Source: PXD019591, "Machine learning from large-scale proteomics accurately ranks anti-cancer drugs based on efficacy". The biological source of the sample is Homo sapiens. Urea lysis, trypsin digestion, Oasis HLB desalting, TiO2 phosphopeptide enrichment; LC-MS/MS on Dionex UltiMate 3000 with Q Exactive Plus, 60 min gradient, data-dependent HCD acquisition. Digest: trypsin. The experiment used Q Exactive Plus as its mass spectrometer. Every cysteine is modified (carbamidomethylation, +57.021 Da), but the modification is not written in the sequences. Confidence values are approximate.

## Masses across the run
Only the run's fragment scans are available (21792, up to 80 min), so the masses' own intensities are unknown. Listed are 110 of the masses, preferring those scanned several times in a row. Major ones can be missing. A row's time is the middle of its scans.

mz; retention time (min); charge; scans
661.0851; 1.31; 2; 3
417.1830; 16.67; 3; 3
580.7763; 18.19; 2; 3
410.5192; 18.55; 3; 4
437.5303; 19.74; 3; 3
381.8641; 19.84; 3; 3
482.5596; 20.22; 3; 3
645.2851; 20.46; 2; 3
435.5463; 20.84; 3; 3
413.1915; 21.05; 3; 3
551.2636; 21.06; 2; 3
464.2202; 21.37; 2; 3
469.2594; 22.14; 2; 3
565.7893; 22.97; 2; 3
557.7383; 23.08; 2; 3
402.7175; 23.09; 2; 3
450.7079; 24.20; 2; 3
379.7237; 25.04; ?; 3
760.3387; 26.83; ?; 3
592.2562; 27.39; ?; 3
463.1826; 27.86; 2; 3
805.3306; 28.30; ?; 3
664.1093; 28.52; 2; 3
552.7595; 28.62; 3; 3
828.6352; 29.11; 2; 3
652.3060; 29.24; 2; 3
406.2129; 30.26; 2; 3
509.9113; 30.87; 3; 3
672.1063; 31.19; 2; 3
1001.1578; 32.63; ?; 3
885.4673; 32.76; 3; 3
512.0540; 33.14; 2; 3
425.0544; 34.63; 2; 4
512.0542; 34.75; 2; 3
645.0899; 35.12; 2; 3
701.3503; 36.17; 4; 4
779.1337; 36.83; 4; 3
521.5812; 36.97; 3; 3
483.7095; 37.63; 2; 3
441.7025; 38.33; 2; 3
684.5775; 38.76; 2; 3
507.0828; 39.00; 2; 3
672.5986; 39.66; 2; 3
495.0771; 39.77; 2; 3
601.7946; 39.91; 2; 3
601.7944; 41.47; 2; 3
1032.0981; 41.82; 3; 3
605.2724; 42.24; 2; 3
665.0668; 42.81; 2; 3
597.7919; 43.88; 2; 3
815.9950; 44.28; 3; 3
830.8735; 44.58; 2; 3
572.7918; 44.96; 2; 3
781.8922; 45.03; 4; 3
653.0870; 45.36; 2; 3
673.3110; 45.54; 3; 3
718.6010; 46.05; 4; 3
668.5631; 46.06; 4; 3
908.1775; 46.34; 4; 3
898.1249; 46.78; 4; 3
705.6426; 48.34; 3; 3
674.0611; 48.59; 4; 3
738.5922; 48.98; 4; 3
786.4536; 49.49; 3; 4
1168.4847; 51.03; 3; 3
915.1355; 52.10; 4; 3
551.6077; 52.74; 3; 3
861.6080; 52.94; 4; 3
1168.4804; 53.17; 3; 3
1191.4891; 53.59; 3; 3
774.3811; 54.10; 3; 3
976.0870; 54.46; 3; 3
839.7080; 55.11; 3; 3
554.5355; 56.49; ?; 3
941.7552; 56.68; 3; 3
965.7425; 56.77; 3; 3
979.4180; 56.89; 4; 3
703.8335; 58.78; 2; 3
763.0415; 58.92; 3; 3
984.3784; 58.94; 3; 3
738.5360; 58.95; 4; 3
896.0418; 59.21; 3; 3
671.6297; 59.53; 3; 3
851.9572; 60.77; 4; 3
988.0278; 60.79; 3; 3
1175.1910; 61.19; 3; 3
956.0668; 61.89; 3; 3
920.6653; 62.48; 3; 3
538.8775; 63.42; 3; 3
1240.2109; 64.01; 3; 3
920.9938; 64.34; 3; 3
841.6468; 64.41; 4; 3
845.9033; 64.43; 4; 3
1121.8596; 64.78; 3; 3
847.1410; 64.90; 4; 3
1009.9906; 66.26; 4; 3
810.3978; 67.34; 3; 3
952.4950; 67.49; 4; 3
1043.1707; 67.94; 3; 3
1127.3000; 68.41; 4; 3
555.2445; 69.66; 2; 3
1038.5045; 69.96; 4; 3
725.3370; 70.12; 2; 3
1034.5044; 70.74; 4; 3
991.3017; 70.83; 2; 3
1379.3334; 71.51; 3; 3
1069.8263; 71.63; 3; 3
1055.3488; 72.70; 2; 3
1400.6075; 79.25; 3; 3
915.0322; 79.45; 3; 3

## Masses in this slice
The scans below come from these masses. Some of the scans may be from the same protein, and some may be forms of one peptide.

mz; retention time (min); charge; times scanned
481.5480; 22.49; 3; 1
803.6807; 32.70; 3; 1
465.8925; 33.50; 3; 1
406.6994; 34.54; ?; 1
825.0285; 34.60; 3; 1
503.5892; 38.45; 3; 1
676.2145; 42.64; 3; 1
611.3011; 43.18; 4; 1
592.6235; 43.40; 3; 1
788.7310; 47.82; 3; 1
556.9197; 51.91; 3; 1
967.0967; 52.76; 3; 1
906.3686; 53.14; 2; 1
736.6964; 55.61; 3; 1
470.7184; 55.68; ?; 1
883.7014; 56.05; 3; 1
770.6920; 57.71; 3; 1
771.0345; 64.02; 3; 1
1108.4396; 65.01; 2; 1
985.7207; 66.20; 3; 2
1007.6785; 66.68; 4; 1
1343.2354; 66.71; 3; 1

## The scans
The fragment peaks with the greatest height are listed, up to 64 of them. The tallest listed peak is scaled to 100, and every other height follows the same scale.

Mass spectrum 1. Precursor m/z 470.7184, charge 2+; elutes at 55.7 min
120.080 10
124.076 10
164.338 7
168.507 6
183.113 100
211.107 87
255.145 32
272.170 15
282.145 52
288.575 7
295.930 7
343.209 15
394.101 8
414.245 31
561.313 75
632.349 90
Peak annotations: {"272.17": "y2 +PR", "343.21": "y3 +A", "414.25": "y4 +A", "561.31": "y5 +F", "632.35": "y6 +A", "255.15": "y2-17", "211.11": "b2-98", "282.15": "b3-98", "120.08": "immonium F"}
Top candidate: (ac)-S(ph)VAFAAPR
Conf.: 99%

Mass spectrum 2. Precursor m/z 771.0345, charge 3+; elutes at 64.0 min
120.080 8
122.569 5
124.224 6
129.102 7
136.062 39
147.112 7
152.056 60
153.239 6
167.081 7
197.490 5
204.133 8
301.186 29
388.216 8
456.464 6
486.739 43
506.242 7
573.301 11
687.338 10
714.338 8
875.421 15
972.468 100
Peak annotations: {"147.11": "y1 +K", "204.13": "y2 +G", "301.19": "y3 +P", "388.22": "y4 +S", "573.30": "y6 +GQ", "687.34": "y7 +N", "875.42": "y9 +ST", "972.47": "y10 +P", "486.74": "y10^2", "714.34": "b7-98", "129.10": "a2"}
Top candidate: VGS(ph)PLDYSLVDLPSTNGQSPGK
Conf.: 65%
Alternative assignments: VGSPLDYS(ph)LVDLPSTNGQSPGK (15%); VGSPLDY(ph)SLVDLPSTNGQSPGK (5%)
These differ only in where the modification sits.

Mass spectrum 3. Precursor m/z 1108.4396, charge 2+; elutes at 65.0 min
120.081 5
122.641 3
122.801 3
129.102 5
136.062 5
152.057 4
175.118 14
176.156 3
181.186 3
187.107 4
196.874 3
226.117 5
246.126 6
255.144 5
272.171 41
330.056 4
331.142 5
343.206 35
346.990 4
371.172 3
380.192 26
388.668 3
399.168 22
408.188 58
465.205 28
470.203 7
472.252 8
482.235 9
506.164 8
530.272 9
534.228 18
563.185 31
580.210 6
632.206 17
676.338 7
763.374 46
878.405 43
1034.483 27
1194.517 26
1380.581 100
Peak annotations: {"175.12": "y1 +R", "272.17": "y2 +P", "343.21": "y3 +A", "472.25": "y4 +E", "676.34": "y6 +GF", "763.37": "y7 +S", "878.41": "y8 +D", "1034.48": "y10 +GV", "1194.52": "y11 +C", "1380.58": "y13 +GE", "506.16": "b4", "563.19": "b5 +G", "255.14": "y2-17", "408.19": "b4-98", "465.21": "b5-98", "331.14": "int LGC", "120.08": "immonium F"}
Top candidate: (pyro)-QNS(ph)LGCIGECGVDSGFEAPR
Conf.: 99%

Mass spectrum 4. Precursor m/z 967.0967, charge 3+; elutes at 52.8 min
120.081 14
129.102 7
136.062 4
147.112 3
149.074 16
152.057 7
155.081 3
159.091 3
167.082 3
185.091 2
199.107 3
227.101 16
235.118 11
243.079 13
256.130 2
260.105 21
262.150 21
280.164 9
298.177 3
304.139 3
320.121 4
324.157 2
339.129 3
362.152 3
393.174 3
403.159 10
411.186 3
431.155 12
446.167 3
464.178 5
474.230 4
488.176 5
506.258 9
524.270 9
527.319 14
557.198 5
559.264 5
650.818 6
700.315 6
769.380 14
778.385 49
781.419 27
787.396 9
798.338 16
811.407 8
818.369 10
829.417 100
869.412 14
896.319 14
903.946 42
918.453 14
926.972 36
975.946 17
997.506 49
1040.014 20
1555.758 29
Peak annotations: {"147.11": "y1 +K", "829.42": "y8", "997.51": "y10 +PA", "975.95": "y19^2", "260.11": "b2 +MQ", "129.10": "y1-18", "474.23": "y4-17", "811.41": "y8-18", "650.82": "y13-98^2", "1555.76": "y16-98", "778.39": "y16-98^2", "818.37": "y16-18^2", "926.97": "y19-98^2", "1040.01": "y21-98^2", "243.08": "b2-17", "155.08": "int PG", "167.08": "int SP-18", "185.09": "int SP", "199.11": "int TP", "227.10": "int PE", "235.12": "int PH", "256.13": "int PGT", "280.16": "int PSL-18", "298.18": "int PSL", "324.16": "int PEP", "411.19": "int SPEP", "524.27": "int PEPSL", "120.08": "immonium F", "159.09": "immonium W"}
Top candidate: MQNGFGSPEPSLPGTPHS(ph)PAPPSGGTWK isolated at M+1
Conf.: 75%
Alternative assignments: MQNGFGSPEPSLPGT(ph)PHSPAPPSGGTWK isolated at M+1 (10%)
These differ only in where the modification sits.

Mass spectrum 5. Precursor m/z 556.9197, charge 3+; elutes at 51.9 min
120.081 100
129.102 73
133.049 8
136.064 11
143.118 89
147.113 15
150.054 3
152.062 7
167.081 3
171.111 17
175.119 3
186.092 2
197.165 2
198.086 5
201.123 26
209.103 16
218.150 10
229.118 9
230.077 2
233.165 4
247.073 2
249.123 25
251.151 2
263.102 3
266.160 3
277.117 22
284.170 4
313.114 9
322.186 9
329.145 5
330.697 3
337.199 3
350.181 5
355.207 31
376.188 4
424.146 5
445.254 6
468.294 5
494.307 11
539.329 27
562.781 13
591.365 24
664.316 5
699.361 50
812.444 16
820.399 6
Peak annotations: {"147.11": "y1 +K", "218.15": "y2 +A", "355.21": "y3 +H", "468.29": "y4 +I", "539.33": "y5 +A", "699.36": "y6 +C", "350.18": "y6^2", "812.44": "y7 +L", "171.11": "b2 +GL", "129.10": "y1-18", "201.12": "y2-17", "337.20": "y3-18", "562.78": "y10-98^2", "143.12": "a2", "209.10": "int HA", "249.12": "int FE-28", "251.15": "int IH", "277.12": "int FE", "322.19": "int AIH", "120.08": "immonium F"}
Top candidate: GLFEDT(ph)NLCAIHAK
Conf.: 99%

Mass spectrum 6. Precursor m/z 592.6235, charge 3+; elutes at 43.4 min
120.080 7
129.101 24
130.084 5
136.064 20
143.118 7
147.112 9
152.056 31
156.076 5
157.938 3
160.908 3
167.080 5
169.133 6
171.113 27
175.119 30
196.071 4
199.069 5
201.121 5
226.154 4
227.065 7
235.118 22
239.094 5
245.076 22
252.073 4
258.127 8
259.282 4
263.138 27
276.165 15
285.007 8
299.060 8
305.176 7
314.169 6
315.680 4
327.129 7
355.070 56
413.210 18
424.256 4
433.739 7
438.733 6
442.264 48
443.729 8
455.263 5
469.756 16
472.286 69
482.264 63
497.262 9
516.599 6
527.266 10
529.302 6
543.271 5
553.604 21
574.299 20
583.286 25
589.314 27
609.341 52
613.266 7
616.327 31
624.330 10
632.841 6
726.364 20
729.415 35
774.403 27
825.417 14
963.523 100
Peak annotations: {"147.11": "y1 +K", "442.26": "y4 +PPT", "529.30": "y5 +S", "616.33": "y6 +S", "729.42": "y7 +L", "433.74": "y8^2 +H", "963.52": "y9 +P", "482.26": "y9^2", "632.84": "y12^2 +TSI", "171.11": "b2 +LG", "129.10": "y1-18", "130.08": "y1-17", "424.26": "y4-18", "624.33": "y12-17^2", "143.12": "a2"}
Top candidate: LGSS(ph)STSIPHLSSPPTK
Conf.: 35%
Alternative assignments: LGS(ph)SSTSIPHLSSPPTK (35%); LGSSS(ph)TSIPHLSSPPTK (30%)
These differ only in where the modification sits.

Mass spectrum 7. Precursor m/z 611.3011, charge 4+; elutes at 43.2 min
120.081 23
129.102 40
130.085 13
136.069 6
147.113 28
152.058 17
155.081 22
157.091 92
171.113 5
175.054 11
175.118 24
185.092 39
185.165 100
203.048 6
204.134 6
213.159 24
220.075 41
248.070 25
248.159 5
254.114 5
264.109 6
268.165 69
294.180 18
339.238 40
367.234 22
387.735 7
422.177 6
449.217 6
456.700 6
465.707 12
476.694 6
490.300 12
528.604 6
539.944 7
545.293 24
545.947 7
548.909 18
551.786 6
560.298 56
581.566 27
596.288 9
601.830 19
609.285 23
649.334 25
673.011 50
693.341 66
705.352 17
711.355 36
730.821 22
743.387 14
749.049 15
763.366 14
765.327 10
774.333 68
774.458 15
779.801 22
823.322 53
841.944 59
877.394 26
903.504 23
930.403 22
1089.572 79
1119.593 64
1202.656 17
Peak annotations: {"147.11": "y1 +K", "294.18": "y2 +F", "490.30": "y4 +PV", "774.46": "y6 +QR", "387.74": "y6^2", "903.50": "y7 +E", "1089.57": "y9 +GE", "545.29": "y9^2", "1202.66": "y10 +I", "601.83": "y10^2", "841.94": "y14^2", "213.16": "b2 +VL", "129.10": "y1-18", "130.09": "y1-17", "185.17": "a2", "120.08": "immonium F"}
Top candidate: VLDAS(ph)GHHETLIGEEQRPVFK
Conf.: 85%
Alternative assignments: VLDASGHHET(ph)LIGEEQRPVFK (5%)
These differ only in where the modification sits.

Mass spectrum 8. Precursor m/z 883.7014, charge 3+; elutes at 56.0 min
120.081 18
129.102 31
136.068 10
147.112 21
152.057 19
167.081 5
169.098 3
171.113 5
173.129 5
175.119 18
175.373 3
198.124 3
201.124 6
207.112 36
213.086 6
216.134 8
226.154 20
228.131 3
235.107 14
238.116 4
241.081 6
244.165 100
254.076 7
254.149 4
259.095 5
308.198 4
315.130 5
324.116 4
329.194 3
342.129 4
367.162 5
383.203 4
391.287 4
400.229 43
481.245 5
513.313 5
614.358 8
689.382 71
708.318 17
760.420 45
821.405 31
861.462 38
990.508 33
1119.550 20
Peak annotations: {"147.11": "y1 +K", "244.17": "y2 +P", "689.38": "y7", "760.42": "y8 +A", "861.46": "y9 +T", "990.51": "y10 +E", "1119.55": "y11 +E", "235.11": "b2 +SF", "708.32": "b6", "821.41": "b7 +L", "129.10": "y1-18", "226.15": "y2-18", "207.11": "a2", "173.13": "int SI-28", "198.12": "int SK-18", "201.12": "int SI", "216.13": "int SK", "120.08": "immonium F"}
Top candidate: SFSKEELM(ox)S(ph)S(ph)DLEETAGSTSIPK
Conf.: 90%

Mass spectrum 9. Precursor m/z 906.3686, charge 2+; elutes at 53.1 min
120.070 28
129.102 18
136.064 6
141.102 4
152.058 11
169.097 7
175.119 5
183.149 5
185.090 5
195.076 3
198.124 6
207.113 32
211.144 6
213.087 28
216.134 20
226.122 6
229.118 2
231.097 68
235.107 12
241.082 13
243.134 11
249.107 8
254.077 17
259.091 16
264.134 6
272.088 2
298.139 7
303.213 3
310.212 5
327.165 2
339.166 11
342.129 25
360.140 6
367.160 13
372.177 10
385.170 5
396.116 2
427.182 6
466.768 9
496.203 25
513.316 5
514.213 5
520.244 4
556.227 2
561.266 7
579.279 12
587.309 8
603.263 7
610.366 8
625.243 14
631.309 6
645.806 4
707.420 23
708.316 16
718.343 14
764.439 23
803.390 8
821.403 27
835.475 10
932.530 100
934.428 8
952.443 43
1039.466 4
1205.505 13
Compared with scan 8, this peptide measures about 837.36 Da lighter. The peaks in common include scan 8's b2, b6 and b7.
Peak annotations: {"249.11": "y2 +ET", "235.11": "b2 +SF", "579.28": "b5 +SKE", "708.32": "b6 +E", "821.40": "b7 +L", "952.44": "b8 +M", "1039.47": "b9 +S", "520.24": "b9^2", "231.10": "y2-18", "360.14": "y3-18", "561.27": "b5-18", "803.39": "b7-18", "934.43": "b8-18", "207.11": "a2", "372.18": "int EEL", "396.12": "int S(ph)DL"}
Top candidate: SFSKEELMSS(ph)DLEET
Conf.: 95%

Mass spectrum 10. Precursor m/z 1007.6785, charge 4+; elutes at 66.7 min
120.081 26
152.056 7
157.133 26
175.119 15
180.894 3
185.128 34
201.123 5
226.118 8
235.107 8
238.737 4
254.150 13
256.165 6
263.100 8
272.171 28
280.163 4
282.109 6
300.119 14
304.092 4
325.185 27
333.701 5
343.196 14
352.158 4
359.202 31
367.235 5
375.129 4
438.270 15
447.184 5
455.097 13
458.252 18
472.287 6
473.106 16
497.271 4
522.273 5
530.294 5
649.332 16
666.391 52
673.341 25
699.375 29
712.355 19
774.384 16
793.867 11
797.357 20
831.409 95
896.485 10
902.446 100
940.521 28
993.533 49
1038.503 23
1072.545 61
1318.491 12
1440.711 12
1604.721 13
Peak annotations: {"175.12": "y1 +R", "272.17": "y2 +P", "458.25": "y3 +W", "673.34": "y5 +SQ", "774.38": "y6 +T", "831.41": "y7 +G", "902.45": "y8 +A", "1072.55": "y10 +GL", "649.33": "y12^2 +PQ", "185.13": "b2 +AL", "256.17": "b3 +A", "343.20": "b4 +S", "1604.72": "b15", "712.36": "y14-98^2", "325.19": "b4-18", "438.27": "b5-18", "793.87": "b15-18^2", "157.13": "a2", "201.12": "int SI", "226.12": "int PQ", "235.11": "int FS", "254.15": "int PVG", "282.11": "int SPD-18", "300.12": "int SPD", "120.08": "immonium F"}
Top candidate: ALASIYSPDHSSNNFSS(ph)S(ph)PSTPVGS(ph)PQGLAGTSQWPR
Conf.: 35%
Alternative assignments: ALASIYSPDHSSNNFS(ph)SS(ph)PSTPVGS(ph)PQGLAGTSQWPR (20%); ALASIYS(ph)PDHSSNNFSS(ph)S(ph)PSTPVGSPQGLAGTSQWPR (10%); ALASIYS(ph)PDHSSNNFS(ph)SS(ph)PSTPVGSPQGLAGTSQWPR (5%)
These differ only in where the modification sits.

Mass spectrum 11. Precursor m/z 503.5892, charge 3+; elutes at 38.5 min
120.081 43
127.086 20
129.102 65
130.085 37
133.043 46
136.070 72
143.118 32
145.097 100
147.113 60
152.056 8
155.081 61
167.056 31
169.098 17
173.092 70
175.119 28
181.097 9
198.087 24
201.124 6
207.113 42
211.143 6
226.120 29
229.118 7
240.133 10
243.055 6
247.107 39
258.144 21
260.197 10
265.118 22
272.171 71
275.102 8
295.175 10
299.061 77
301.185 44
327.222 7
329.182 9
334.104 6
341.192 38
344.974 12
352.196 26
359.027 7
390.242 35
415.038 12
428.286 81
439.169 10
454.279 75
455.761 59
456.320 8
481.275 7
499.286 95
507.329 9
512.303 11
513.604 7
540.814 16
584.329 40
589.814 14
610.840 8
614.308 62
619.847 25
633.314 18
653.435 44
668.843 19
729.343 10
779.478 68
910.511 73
Peak annotations: {"147.11": "y1 +K", "260.20": "y2 +I", "428.29": "y4 +PA", "653.44": "y6 +PK", "327.22": "y6^2", "589.81": "y11^2", "633.31": "y12^2 +S", "668.84": "y13^2 +A", "173.09": "b2 +AT", "129.10": "y1-18", "130.09": "y1-17", "779.48": "y8-98", "390.24": "y8-98^2", "910.51": "y9-98", "455.76": "y9-98^2", "512.30": "y10-98^2", "540.81": "y11-98^2", "584.33": "y12-98^2", "619.85": "y13-98^2", "155.08": "b2-18", "226.12": "b3-18", "145.10": "a2", "169.10": "int PA", "240.13": "int SGI-18", "258.14": "int SGI", "329.18": "int ASGI", "507.33": "int PKPAI"}
Top candidate: ATASGIMGS(ph)PKPAIK
Conf.: 99%

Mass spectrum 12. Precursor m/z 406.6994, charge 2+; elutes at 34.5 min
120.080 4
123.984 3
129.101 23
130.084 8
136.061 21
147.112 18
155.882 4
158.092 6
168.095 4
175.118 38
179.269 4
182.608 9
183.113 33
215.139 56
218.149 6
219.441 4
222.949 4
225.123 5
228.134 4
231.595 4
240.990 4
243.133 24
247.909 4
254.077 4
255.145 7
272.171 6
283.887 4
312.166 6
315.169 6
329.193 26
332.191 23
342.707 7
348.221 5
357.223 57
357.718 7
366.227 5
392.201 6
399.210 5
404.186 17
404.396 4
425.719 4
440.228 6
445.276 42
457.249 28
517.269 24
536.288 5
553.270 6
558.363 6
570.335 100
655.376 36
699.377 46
Peak annotations: {"147.11": "y1 +K", "218.15": "y2 +A", "332.19": "y3 +N", "445.28": "y4 +L", "558.36": "y5 +I", "129.10": "y1-18", "130.08": "y1-17", "315.17": "y3-17"}
Top candidate: S(ph)SILNAK
Conf.: 35%
Alternative assignments: S(ph)SLLNAK (35%); SS(ph)ILNAK (20%)

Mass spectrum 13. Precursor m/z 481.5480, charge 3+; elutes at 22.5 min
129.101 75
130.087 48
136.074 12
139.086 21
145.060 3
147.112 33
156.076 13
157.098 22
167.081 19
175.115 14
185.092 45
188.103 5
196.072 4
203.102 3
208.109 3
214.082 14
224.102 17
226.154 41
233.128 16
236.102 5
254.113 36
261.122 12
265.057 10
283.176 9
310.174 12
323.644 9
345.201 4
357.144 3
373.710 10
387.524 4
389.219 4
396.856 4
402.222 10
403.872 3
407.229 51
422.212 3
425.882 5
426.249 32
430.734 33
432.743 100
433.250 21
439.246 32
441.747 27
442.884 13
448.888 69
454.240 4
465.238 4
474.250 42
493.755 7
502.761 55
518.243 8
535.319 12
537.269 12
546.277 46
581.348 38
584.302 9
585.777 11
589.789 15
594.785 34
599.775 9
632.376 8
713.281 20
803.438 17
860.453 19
Peak annotations: {"147.11": "y1 +K", "310.17": "y2 +Y", "407.23": "y3 +P", "535.32": "y4 +K", "632.38": "y5 +P", "345.20": "y6^2 +G", "373.71": "y7^2 +G", "803.44": "y8 +G", "402.22": "y8^2", "860.45": "y9 +G", "430.73": "y9^2", "474.25": "y10^2 +S", "502.76": "y11^2 +G", "546.28": "y12^2 +S", "589.79": "y13^2 +S", "425.88": "y14^3 +P", "265.06": "b2 +S(ph)P", "129.10": "y1-18", "130.09": "y1-17", "389.22": "y3-18", "465.24": "y10-18^2", "493.76": "y11-18^2", "537.27": "y12-18^2", "167.08": "b2-98", "254.11": "b3-98", "713.28": "b10-98", "518.24": "b13-98^2", "599.78": "b14-98^2", "448.89": "parent-98^3", "145.06": "int SG", "157.10": "int PS-28", "185.09": "int PS", "226.15": "int PK", "233.13": "int PY-28", "261.12": "int PY", "283.18": "int GPK", "136.07": "immonium Y"}
Top candidate: S(ph)PSSGSGGGGPKPYK
Conf.: 99%

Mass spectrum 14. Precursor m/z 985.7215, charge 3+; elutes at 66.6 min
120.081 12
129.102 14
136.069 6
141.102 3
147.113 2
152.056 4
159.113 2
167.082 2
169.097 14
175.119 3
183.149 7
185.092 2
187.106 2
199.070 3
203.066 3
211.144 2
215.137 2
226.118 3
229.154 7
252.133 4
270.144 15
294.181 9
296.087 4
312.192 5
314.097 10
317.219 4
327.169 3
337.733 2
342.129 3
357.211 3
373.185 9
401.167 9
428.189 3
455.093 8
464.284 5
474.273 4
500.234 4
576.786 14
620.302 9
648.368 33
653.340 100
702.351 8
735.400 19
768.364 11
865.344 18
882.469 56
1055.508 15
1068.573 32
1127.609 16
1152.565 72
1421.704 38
Peak annotations: {"147.11": "y1 +K", "317.22": "y3 +GL", "159.11": "y3^2", "464.28": "y4 +F", "648.37": "y6 +PS", "735.40": "y7 +S", "882.47": "y8 +F", "1068.57": "y10 +SV", "129.10": "y1-18", "199.07": "b2-98", "314.10": "b3-98", "120.08": "immonium F"}
Top candidate: S(ph)EDDSAKFDSNEEDS(ph)ASVFSPSFGLK
Conf.: 40%
Alternative assignments: S(ph)EDDSAKFDS(ph)NEEDSASVFSPSFGLK (20%); S(ph)EDDS(ph)AKFDSNEEDSASVFSPSFGLK (15%); SEDDS(ph)AKFDSNEEDS(ph)ASVFSPSFGLK (5%)
These differ only in where the modification sits.

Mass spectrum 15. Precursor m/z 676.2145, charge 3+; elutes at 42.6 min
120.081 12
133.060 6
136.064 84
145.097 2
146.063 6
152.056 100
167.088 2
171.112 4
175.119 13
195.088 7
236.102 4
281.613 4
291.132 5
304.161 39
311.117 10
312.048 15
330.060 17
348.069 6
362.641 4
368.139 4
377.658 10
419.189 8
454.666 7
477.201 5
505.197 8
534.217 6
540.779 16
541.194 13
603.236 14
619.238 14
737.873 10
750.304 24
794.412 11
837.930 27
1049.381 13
Peak annotations: {"175.12": "y1 +R", "304.16": "y2 +E", "419.19": "y3 +D", "534.22": "y4 +D", "311.12": "b2 +(ac)-MH", "368.14": "b3 +G", "505.20": "b4 +H", "281.61": "b5^2 +G", "619.24": "b6 +G", "603.24": "y5-98", "750.30": "y6-98", "541.19": "b10-98^2", "146.06": "a1", "477.20": "a4", "120.08": "immonium F"}
Top candidate: (ac)-MHGHGGYDS(ph)DFS(ph)DDER
Conf.: 98%

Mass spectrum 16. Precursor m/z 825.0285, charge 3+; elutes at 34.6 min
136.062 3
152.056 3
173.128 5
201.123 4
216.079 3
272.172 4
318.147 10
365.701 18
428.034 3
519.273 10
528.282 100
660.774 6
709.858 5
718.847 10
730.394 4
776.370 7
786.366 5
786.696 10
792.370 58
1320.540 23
Peak annotations: {"272.17": "y2 +PR", "730.39": "y6", "365.70": "y6^2", "528.28": "y9^2 +PLD", "718.85": "y12^2 +EHD", "201.12": "b2 +SL", "519.27": "y9-18^2", "1320.54": "b12-98", "660.77": "b12-98^2", "173.13": "a2", "792.37": "parent-98^3"}
Top candidate: SLAPDRS(ph)DDEHDPLDNTSRPR
Conf.: 85%
Alternative assignments: S(ph)LAPDRSDDEHDPLDNTSRPR (5%)
These differ only in where the modification sits.

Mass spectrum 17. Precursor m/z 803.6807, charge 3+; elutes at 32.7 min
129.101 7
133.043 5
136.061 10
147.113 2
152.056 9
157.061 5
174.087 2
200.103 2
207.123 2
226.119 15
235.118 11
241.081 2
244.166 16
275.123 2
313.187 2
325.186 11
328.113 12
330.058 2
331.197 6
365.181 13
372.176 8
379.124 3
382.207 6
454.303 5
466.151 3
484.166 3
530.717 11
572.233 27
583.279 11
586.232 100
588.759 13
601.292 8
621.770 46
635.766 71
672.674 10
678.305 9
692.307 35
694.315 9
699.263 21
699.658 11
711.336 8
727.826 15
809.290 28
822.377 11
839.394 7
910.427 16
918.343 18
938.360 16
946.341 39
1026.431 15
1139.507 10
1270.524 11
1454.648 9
Peak annotations: {"147.11": "y1 +K", "244.17": "y2 +P", "331.20": "y3 +S", "699.26": "y7", "1026.43": "y10 +AQQ", "1139.51": "y11 +L", "241.08": "b2 +(pyro)-QE", "328.11": "b3 +S", "809.29": "b7", "946.34": "b8 +H", "586.23": "b10^2 +PQ", "1270.52": "b11 +V", "635.77": "b11^2", "692.31": "b12^2 +L", "1454.65": "b13 +A", "727.83": "b13^2", "129.10": "y1-18", "313.19": "y3-18", "601.29": "y7-98", "365.18": "y8-98^2", "938.36": "y9-17", "200.10": "int AQ", "207.12": "int PH-28", "226.12": "int PQ", "235.12": "int PH", "275.12": "int HH", "325.19": "int PQV", "372.18": "int PHH", "133.04": "immonium C(cam)"}
Top candidate: (pyro)-QESCSPHHPQVLAQQGSGS(ph)SPK
Conf.: 50%
Alternative assignments: (pyro)-QESCSPHHPQVLAQQGS(ph)GSSPK (35%); (pyro)-QESCSPHHPQVLAQQGSGSS(ph)PK (10%)
These differ only in where the modification sits.

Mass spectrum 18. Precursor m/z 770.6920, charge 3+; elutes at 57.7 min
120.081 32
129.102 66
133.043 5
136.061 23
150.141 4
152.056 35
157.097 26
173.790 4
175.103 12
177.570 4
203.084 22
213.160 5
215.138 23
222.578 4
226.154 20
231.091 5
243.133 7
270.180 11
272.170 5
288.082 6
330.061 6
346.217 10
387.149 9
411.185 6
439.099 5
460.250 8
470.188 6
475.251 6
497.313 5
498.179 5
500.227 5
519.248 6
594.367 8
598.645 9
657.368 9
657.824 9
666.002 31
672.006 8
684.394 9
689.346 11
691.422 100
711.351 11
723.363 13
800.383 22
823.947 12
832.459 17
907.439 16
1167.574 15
Peak annotations: {"497.31": "y4", "594.37": "y5 +P", "691.42": "y6 +P", "346.22": "y6^2", "157.10": "b2 +GV", "270.18": "b3 +L", "226.15": "y2-18", "1167.57": "y10-98", "657.82": "y11-98^2", "907.44": "y16-98^2", "129.10": "a2", "213.16": "int VL", "215.14": "int LE-28", "243.13": "int LE", "288.08": "int GDD", "387.15": "int GDDV", "475.25": "int DVLF", "120.08": "immonium F"}
Top candidate: GVLEGDDVLFYDES(ph)PPPRPK
Conf.: 90%

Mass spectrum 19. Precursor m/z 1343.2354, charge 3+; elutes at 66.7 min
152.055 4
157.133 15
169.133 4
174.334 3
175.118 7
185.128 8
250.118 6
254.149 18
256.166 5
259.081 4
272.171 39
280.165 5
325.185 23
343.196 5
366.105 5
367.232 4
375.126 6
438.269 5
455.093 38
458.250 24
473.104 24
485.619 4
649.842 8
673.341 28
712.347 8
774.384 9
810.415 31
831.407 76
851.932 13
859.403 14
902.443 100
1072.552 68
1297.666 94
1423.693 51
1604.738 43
Peak annotations: {"175.12": "y1 +R", "272.17": "y2 +P", "458.25": "y3 +W", "673.34": "y5 +SQ", "774.38": "y6 +T", "831.41": "y7 +G", "902.44": "y8 +A", "1072.55": "y10 +GL", "1297.67": "y12 +PQ", "859.40": "y16^2", "185.13": "b2 +AL", "256.17": "b3 +A", "343.20": "b4 +S", "1604.74": "b15", "1423.69": "y14-98", "810.42": "y16-98^2", "325.19": "b4-18", "438.27": "b5-18", "157.13": "a2", "254.15": "int PVG"}
Top candidate: ALASIYSPDHSSNNFSS(ph)S(ph)PSTPVGS(ph)PQGLAGTSQWPR
Conf.: 20%
Alternative assignments: ALASIYS(ph)PDHSSNNFSS(ph)SPSTPVGS(ph)PQGLAGTSQWPR (15%); ALASIYS(ph)PDHSSNNFS(ph)SSPSTPVGS(ph)PQGLAGTSQWPR (15%); ALASIYSPDHSSNNFS(ph)SS(ph)PSTPVGS(ph)PQGLAGTSQWPR (10%)
These differ only in where the modification sits.

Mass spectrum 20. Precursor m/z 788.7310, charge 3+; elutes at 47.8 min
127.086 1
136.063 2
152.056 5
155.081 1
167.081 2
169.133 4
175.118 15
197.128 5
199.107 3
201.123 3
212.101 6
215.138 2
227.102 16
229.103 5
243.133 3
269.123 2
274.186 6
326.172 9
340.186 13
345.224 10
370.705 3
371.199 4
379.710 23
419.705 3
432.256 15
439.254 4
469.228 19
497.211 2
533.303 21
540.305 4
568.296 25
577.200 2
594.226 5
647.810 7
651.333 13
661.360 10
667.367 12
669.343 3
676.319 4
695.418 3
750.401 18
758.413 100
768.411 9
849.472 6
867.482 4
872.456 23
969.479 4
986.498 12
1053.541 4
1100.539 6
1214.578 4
Peak annotations: {"175.12": "y1 +R", "274.19": "y2 +V", "345.22": "y3 +A", "432.26": "y4 +S", "533.30": "y5 +T", "661.36": "y6 +Q", "758.41": "y7 +P", "379.71": "y7^2", "872.46": "y8 +N", "986.50": "y9 +N", "1100.54": "y10 +N", "1214.58": "y11 +N", "197.13": "b2 +VP", "326.17": "b3 +E", "439.25": "b4 +I", "568.30": "b5 +E", "667.37": "b6 +V", "768.41": "b7 +T", "867.48": "b8 +V", "1053.54": "b10 +EG", "370.71": "y7-18^2", "371.20": "y7-17^2", "969.48": "y9-17", "647.81": "y12-17^2", "676.32": "y13-17^2", "750.40": "b7-18", "849.47": "b8-18", "169.13": "a2", "540.31": "a5", "127.09": "int GP-28", "155.08": "int GP", "199.11": "int PE-28", "201.12": "int VT", "212.10": "int PN", "215.14": "int EI-28", "227.10": "int PE", "243.13": "int EI", "269.12": "int GPN", "340.19": "int PEI", "469.23": "int PEIE", "669.34": "int PEIEVT"}
Top candidate: VPEIEVTVEGPNNNNPQTSAVR
Conf.: 99%

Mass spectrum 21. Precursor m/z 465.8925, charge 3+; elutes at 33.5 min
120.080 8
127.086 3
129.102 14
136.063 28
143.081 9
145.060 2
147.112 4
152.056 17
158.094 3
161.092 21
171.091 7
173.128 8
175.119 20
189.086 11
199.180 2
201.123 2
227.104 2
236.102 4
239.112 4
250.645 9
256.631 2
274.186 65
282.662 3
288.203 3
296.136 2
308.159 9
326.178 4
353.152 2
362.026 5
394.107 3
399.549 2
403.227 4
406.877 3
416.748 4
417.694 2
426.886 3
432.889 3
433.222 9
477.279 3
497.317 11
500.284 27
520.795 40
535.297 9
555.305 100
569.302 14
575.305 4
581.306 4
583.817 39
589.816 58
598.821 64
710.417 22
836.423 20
Peak annotations: {"175.12": "y1 +R", "274.19": "y2 +V", "403.23": "y3 +E", "500.28": "y4 +P", "250.65": "y4^2", "710.42": "y6 +PL", "477.28": "y8^2 +SR", "520.80": "y9^2 +S", "189.09": "b2 +TS", "158.09": "y1-17", "555.31": "y10-98^2", "598.82": "y11-98^2", "161.09": "a2", "227.10": "int PE"}
Top candidate: TSS(ph)SSRPLPEVR
Conf.: 98%

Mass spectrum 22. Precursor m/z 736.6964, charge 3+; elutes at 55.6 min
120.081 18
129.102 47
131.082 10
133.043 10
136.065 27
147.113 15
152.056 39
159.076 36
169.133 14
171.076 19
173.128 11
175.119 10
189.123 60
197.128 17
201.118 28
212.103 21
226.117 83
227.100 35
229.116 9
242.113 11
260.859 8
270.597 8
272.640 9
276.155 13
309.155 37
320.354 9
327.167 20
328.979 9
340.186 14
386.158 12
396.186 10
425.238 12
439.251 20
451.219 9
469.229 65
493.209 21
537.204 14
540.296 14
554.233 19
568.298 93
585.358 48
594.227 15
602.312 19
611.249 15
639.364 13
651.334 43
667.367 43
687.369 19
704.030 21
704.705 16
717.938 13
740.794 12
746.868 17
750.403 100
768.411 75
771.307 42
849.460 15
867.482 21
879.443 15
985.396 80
Against scan 20, the neutral mass is about 156.10 Da lighter. Recurring here: scan 20's b2, b4, b5, b6, b7 and b8. Moved by the same mass: scan 20's y3 to 189.12 (y2 here), y4 to 276.16 (y3 here), y7 to 602.31 (y6 here).
Peak annotations: {"189.12": "y2 +AV", "276.16": "y3 +S", "602.31": "y6 +PQT", "197.13": "b2 +VP", "439.25": "b4 +EI", "568.30": "b5 +E", "667.37": "b6 +V", "768.41": "b7 +T", "867.48": "b8 +V", "750.40": "b7-18", "849.46": "b8-18", "169.13": "a2", "309.16": "int PQT-18", "327.17": "int PQT", "340.19": "int PEI", "469.23": "int PEIE", "554.23": "int PNNNN"}
Top candidate: VPEIEVTVEGPNNNNPQTSAV
Conf.: 90%

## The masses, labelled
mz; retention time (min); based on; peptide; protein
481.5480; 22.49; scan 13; S(ph)PSSGSGGGGPKPYK; ZNF777
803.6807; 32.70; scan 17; (pyro)-QESCSPHHPQVLAQQGSGS(ph)SPK (site uncertain); ZNF687
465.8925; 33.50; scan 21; TSS(ph)SSRPLPEVR; SH3PXD2B
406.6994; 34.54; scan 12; S(ph)SILNAK (site uncertain); RAPGEF6 (or a close relative)
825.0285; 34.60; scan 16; SLAPDRS(ph)DDEHDPLDNTSRPR (site uncertain); MYO18A
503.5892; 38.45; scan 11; ATASGIMGS(ph)PKPAIK; MCM10
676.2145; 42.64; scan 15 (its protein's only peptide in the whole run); (ac)-MHGHGGYDS(ph)DFS(ph)DDER; FRA10AC1 (rests on one peptide)
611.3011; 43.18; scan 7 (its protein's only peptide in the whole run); VLDAS(ph)GHHETLIGEEQRPVFK (site uncertain); ITFG2 (rests on one peptide)
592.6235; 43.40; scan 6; LGSS(ph)STSIPHLSSPPTK (site uncertain); TRPM7
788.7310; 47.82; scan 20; VPEIEVTVEGPNNNNPQTSAVR; GTF2I
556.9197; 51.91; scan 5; GLFEDT(ph)NLCAIHAK; H3C1 (or a close relative)
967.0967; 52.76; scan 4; MQNGFGSPEPSLPGTPHS(ph)PAPPSGGTWK isolated at M+1 (site uncertain); ZNF687
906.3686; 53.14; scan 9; SFSKEELMSS(ph)DLEET; NOP56
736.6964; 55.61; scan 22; VPEIEVTVEGPNNNNPQTSAV; GTF2I
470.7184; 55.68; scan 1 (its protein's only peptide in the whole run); (ac)-S(ph)VAFAAPR; SS18 (rests on one peptide)
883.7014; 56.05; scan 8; SFSKEELM(ox)S(ph)S(ph)DLEETAGSTSIPK; NOP56
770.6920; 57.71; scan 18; GVLEGDDVLFYDES(ph)PPPRPK; MCM10
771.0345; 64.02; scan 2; VGS(ph)PLDYSLVDLPSTNGQSPGK (site uncertain); RSF1
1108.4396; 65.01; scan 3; (pyro)-QNS(ph)LGCIGECGVDSGFEAPR; MEX3A
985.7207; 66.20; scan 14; S(ph)EDDSAKFDSNEEDS(ph)ASVFSPSFGLK (site uncertain); TOP2B
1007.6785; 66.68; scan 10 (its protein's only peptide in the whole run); ALASIYSPDHSSNNFSS(ph)S(ph)PSTPVGS(ph)PQGLAGTSQWPR (only a guess); TCF3, if the peptide is right (rests on one peptide)
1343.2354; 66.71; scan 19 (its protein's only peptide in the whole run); ALASIYSPDHSSNNFSS(ph)S(ph)PSTPVGS(ph)PQGLAGTSQWPR (only a guess); TCF3, if the peptide is right (rests on one peptide)

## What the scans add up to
- Scans 4 and 17: 2 peptides of Zinc finger protein 687 (ZNF687, Q8N1G0). These scans cover residues 123-150 and 223-244 of its 1237 residues.
- Scans 8 and 9: 2 peptides of Nucleolar protein 56 (NOP56, O00567). These scans cover residues 511-533 of its 594 residues.
- Scans 11 and 18: 2 peptides of Protein MCM10 homolog (MCM10, Q7L590). These scans cover residues 540-554 and 631-650 of its 875 residues.
- Scans 20 and 22: 2 peptides of General transcription factor II-I (GTF2I, P78347). These scans cover residues 681-702 of its 998 residues.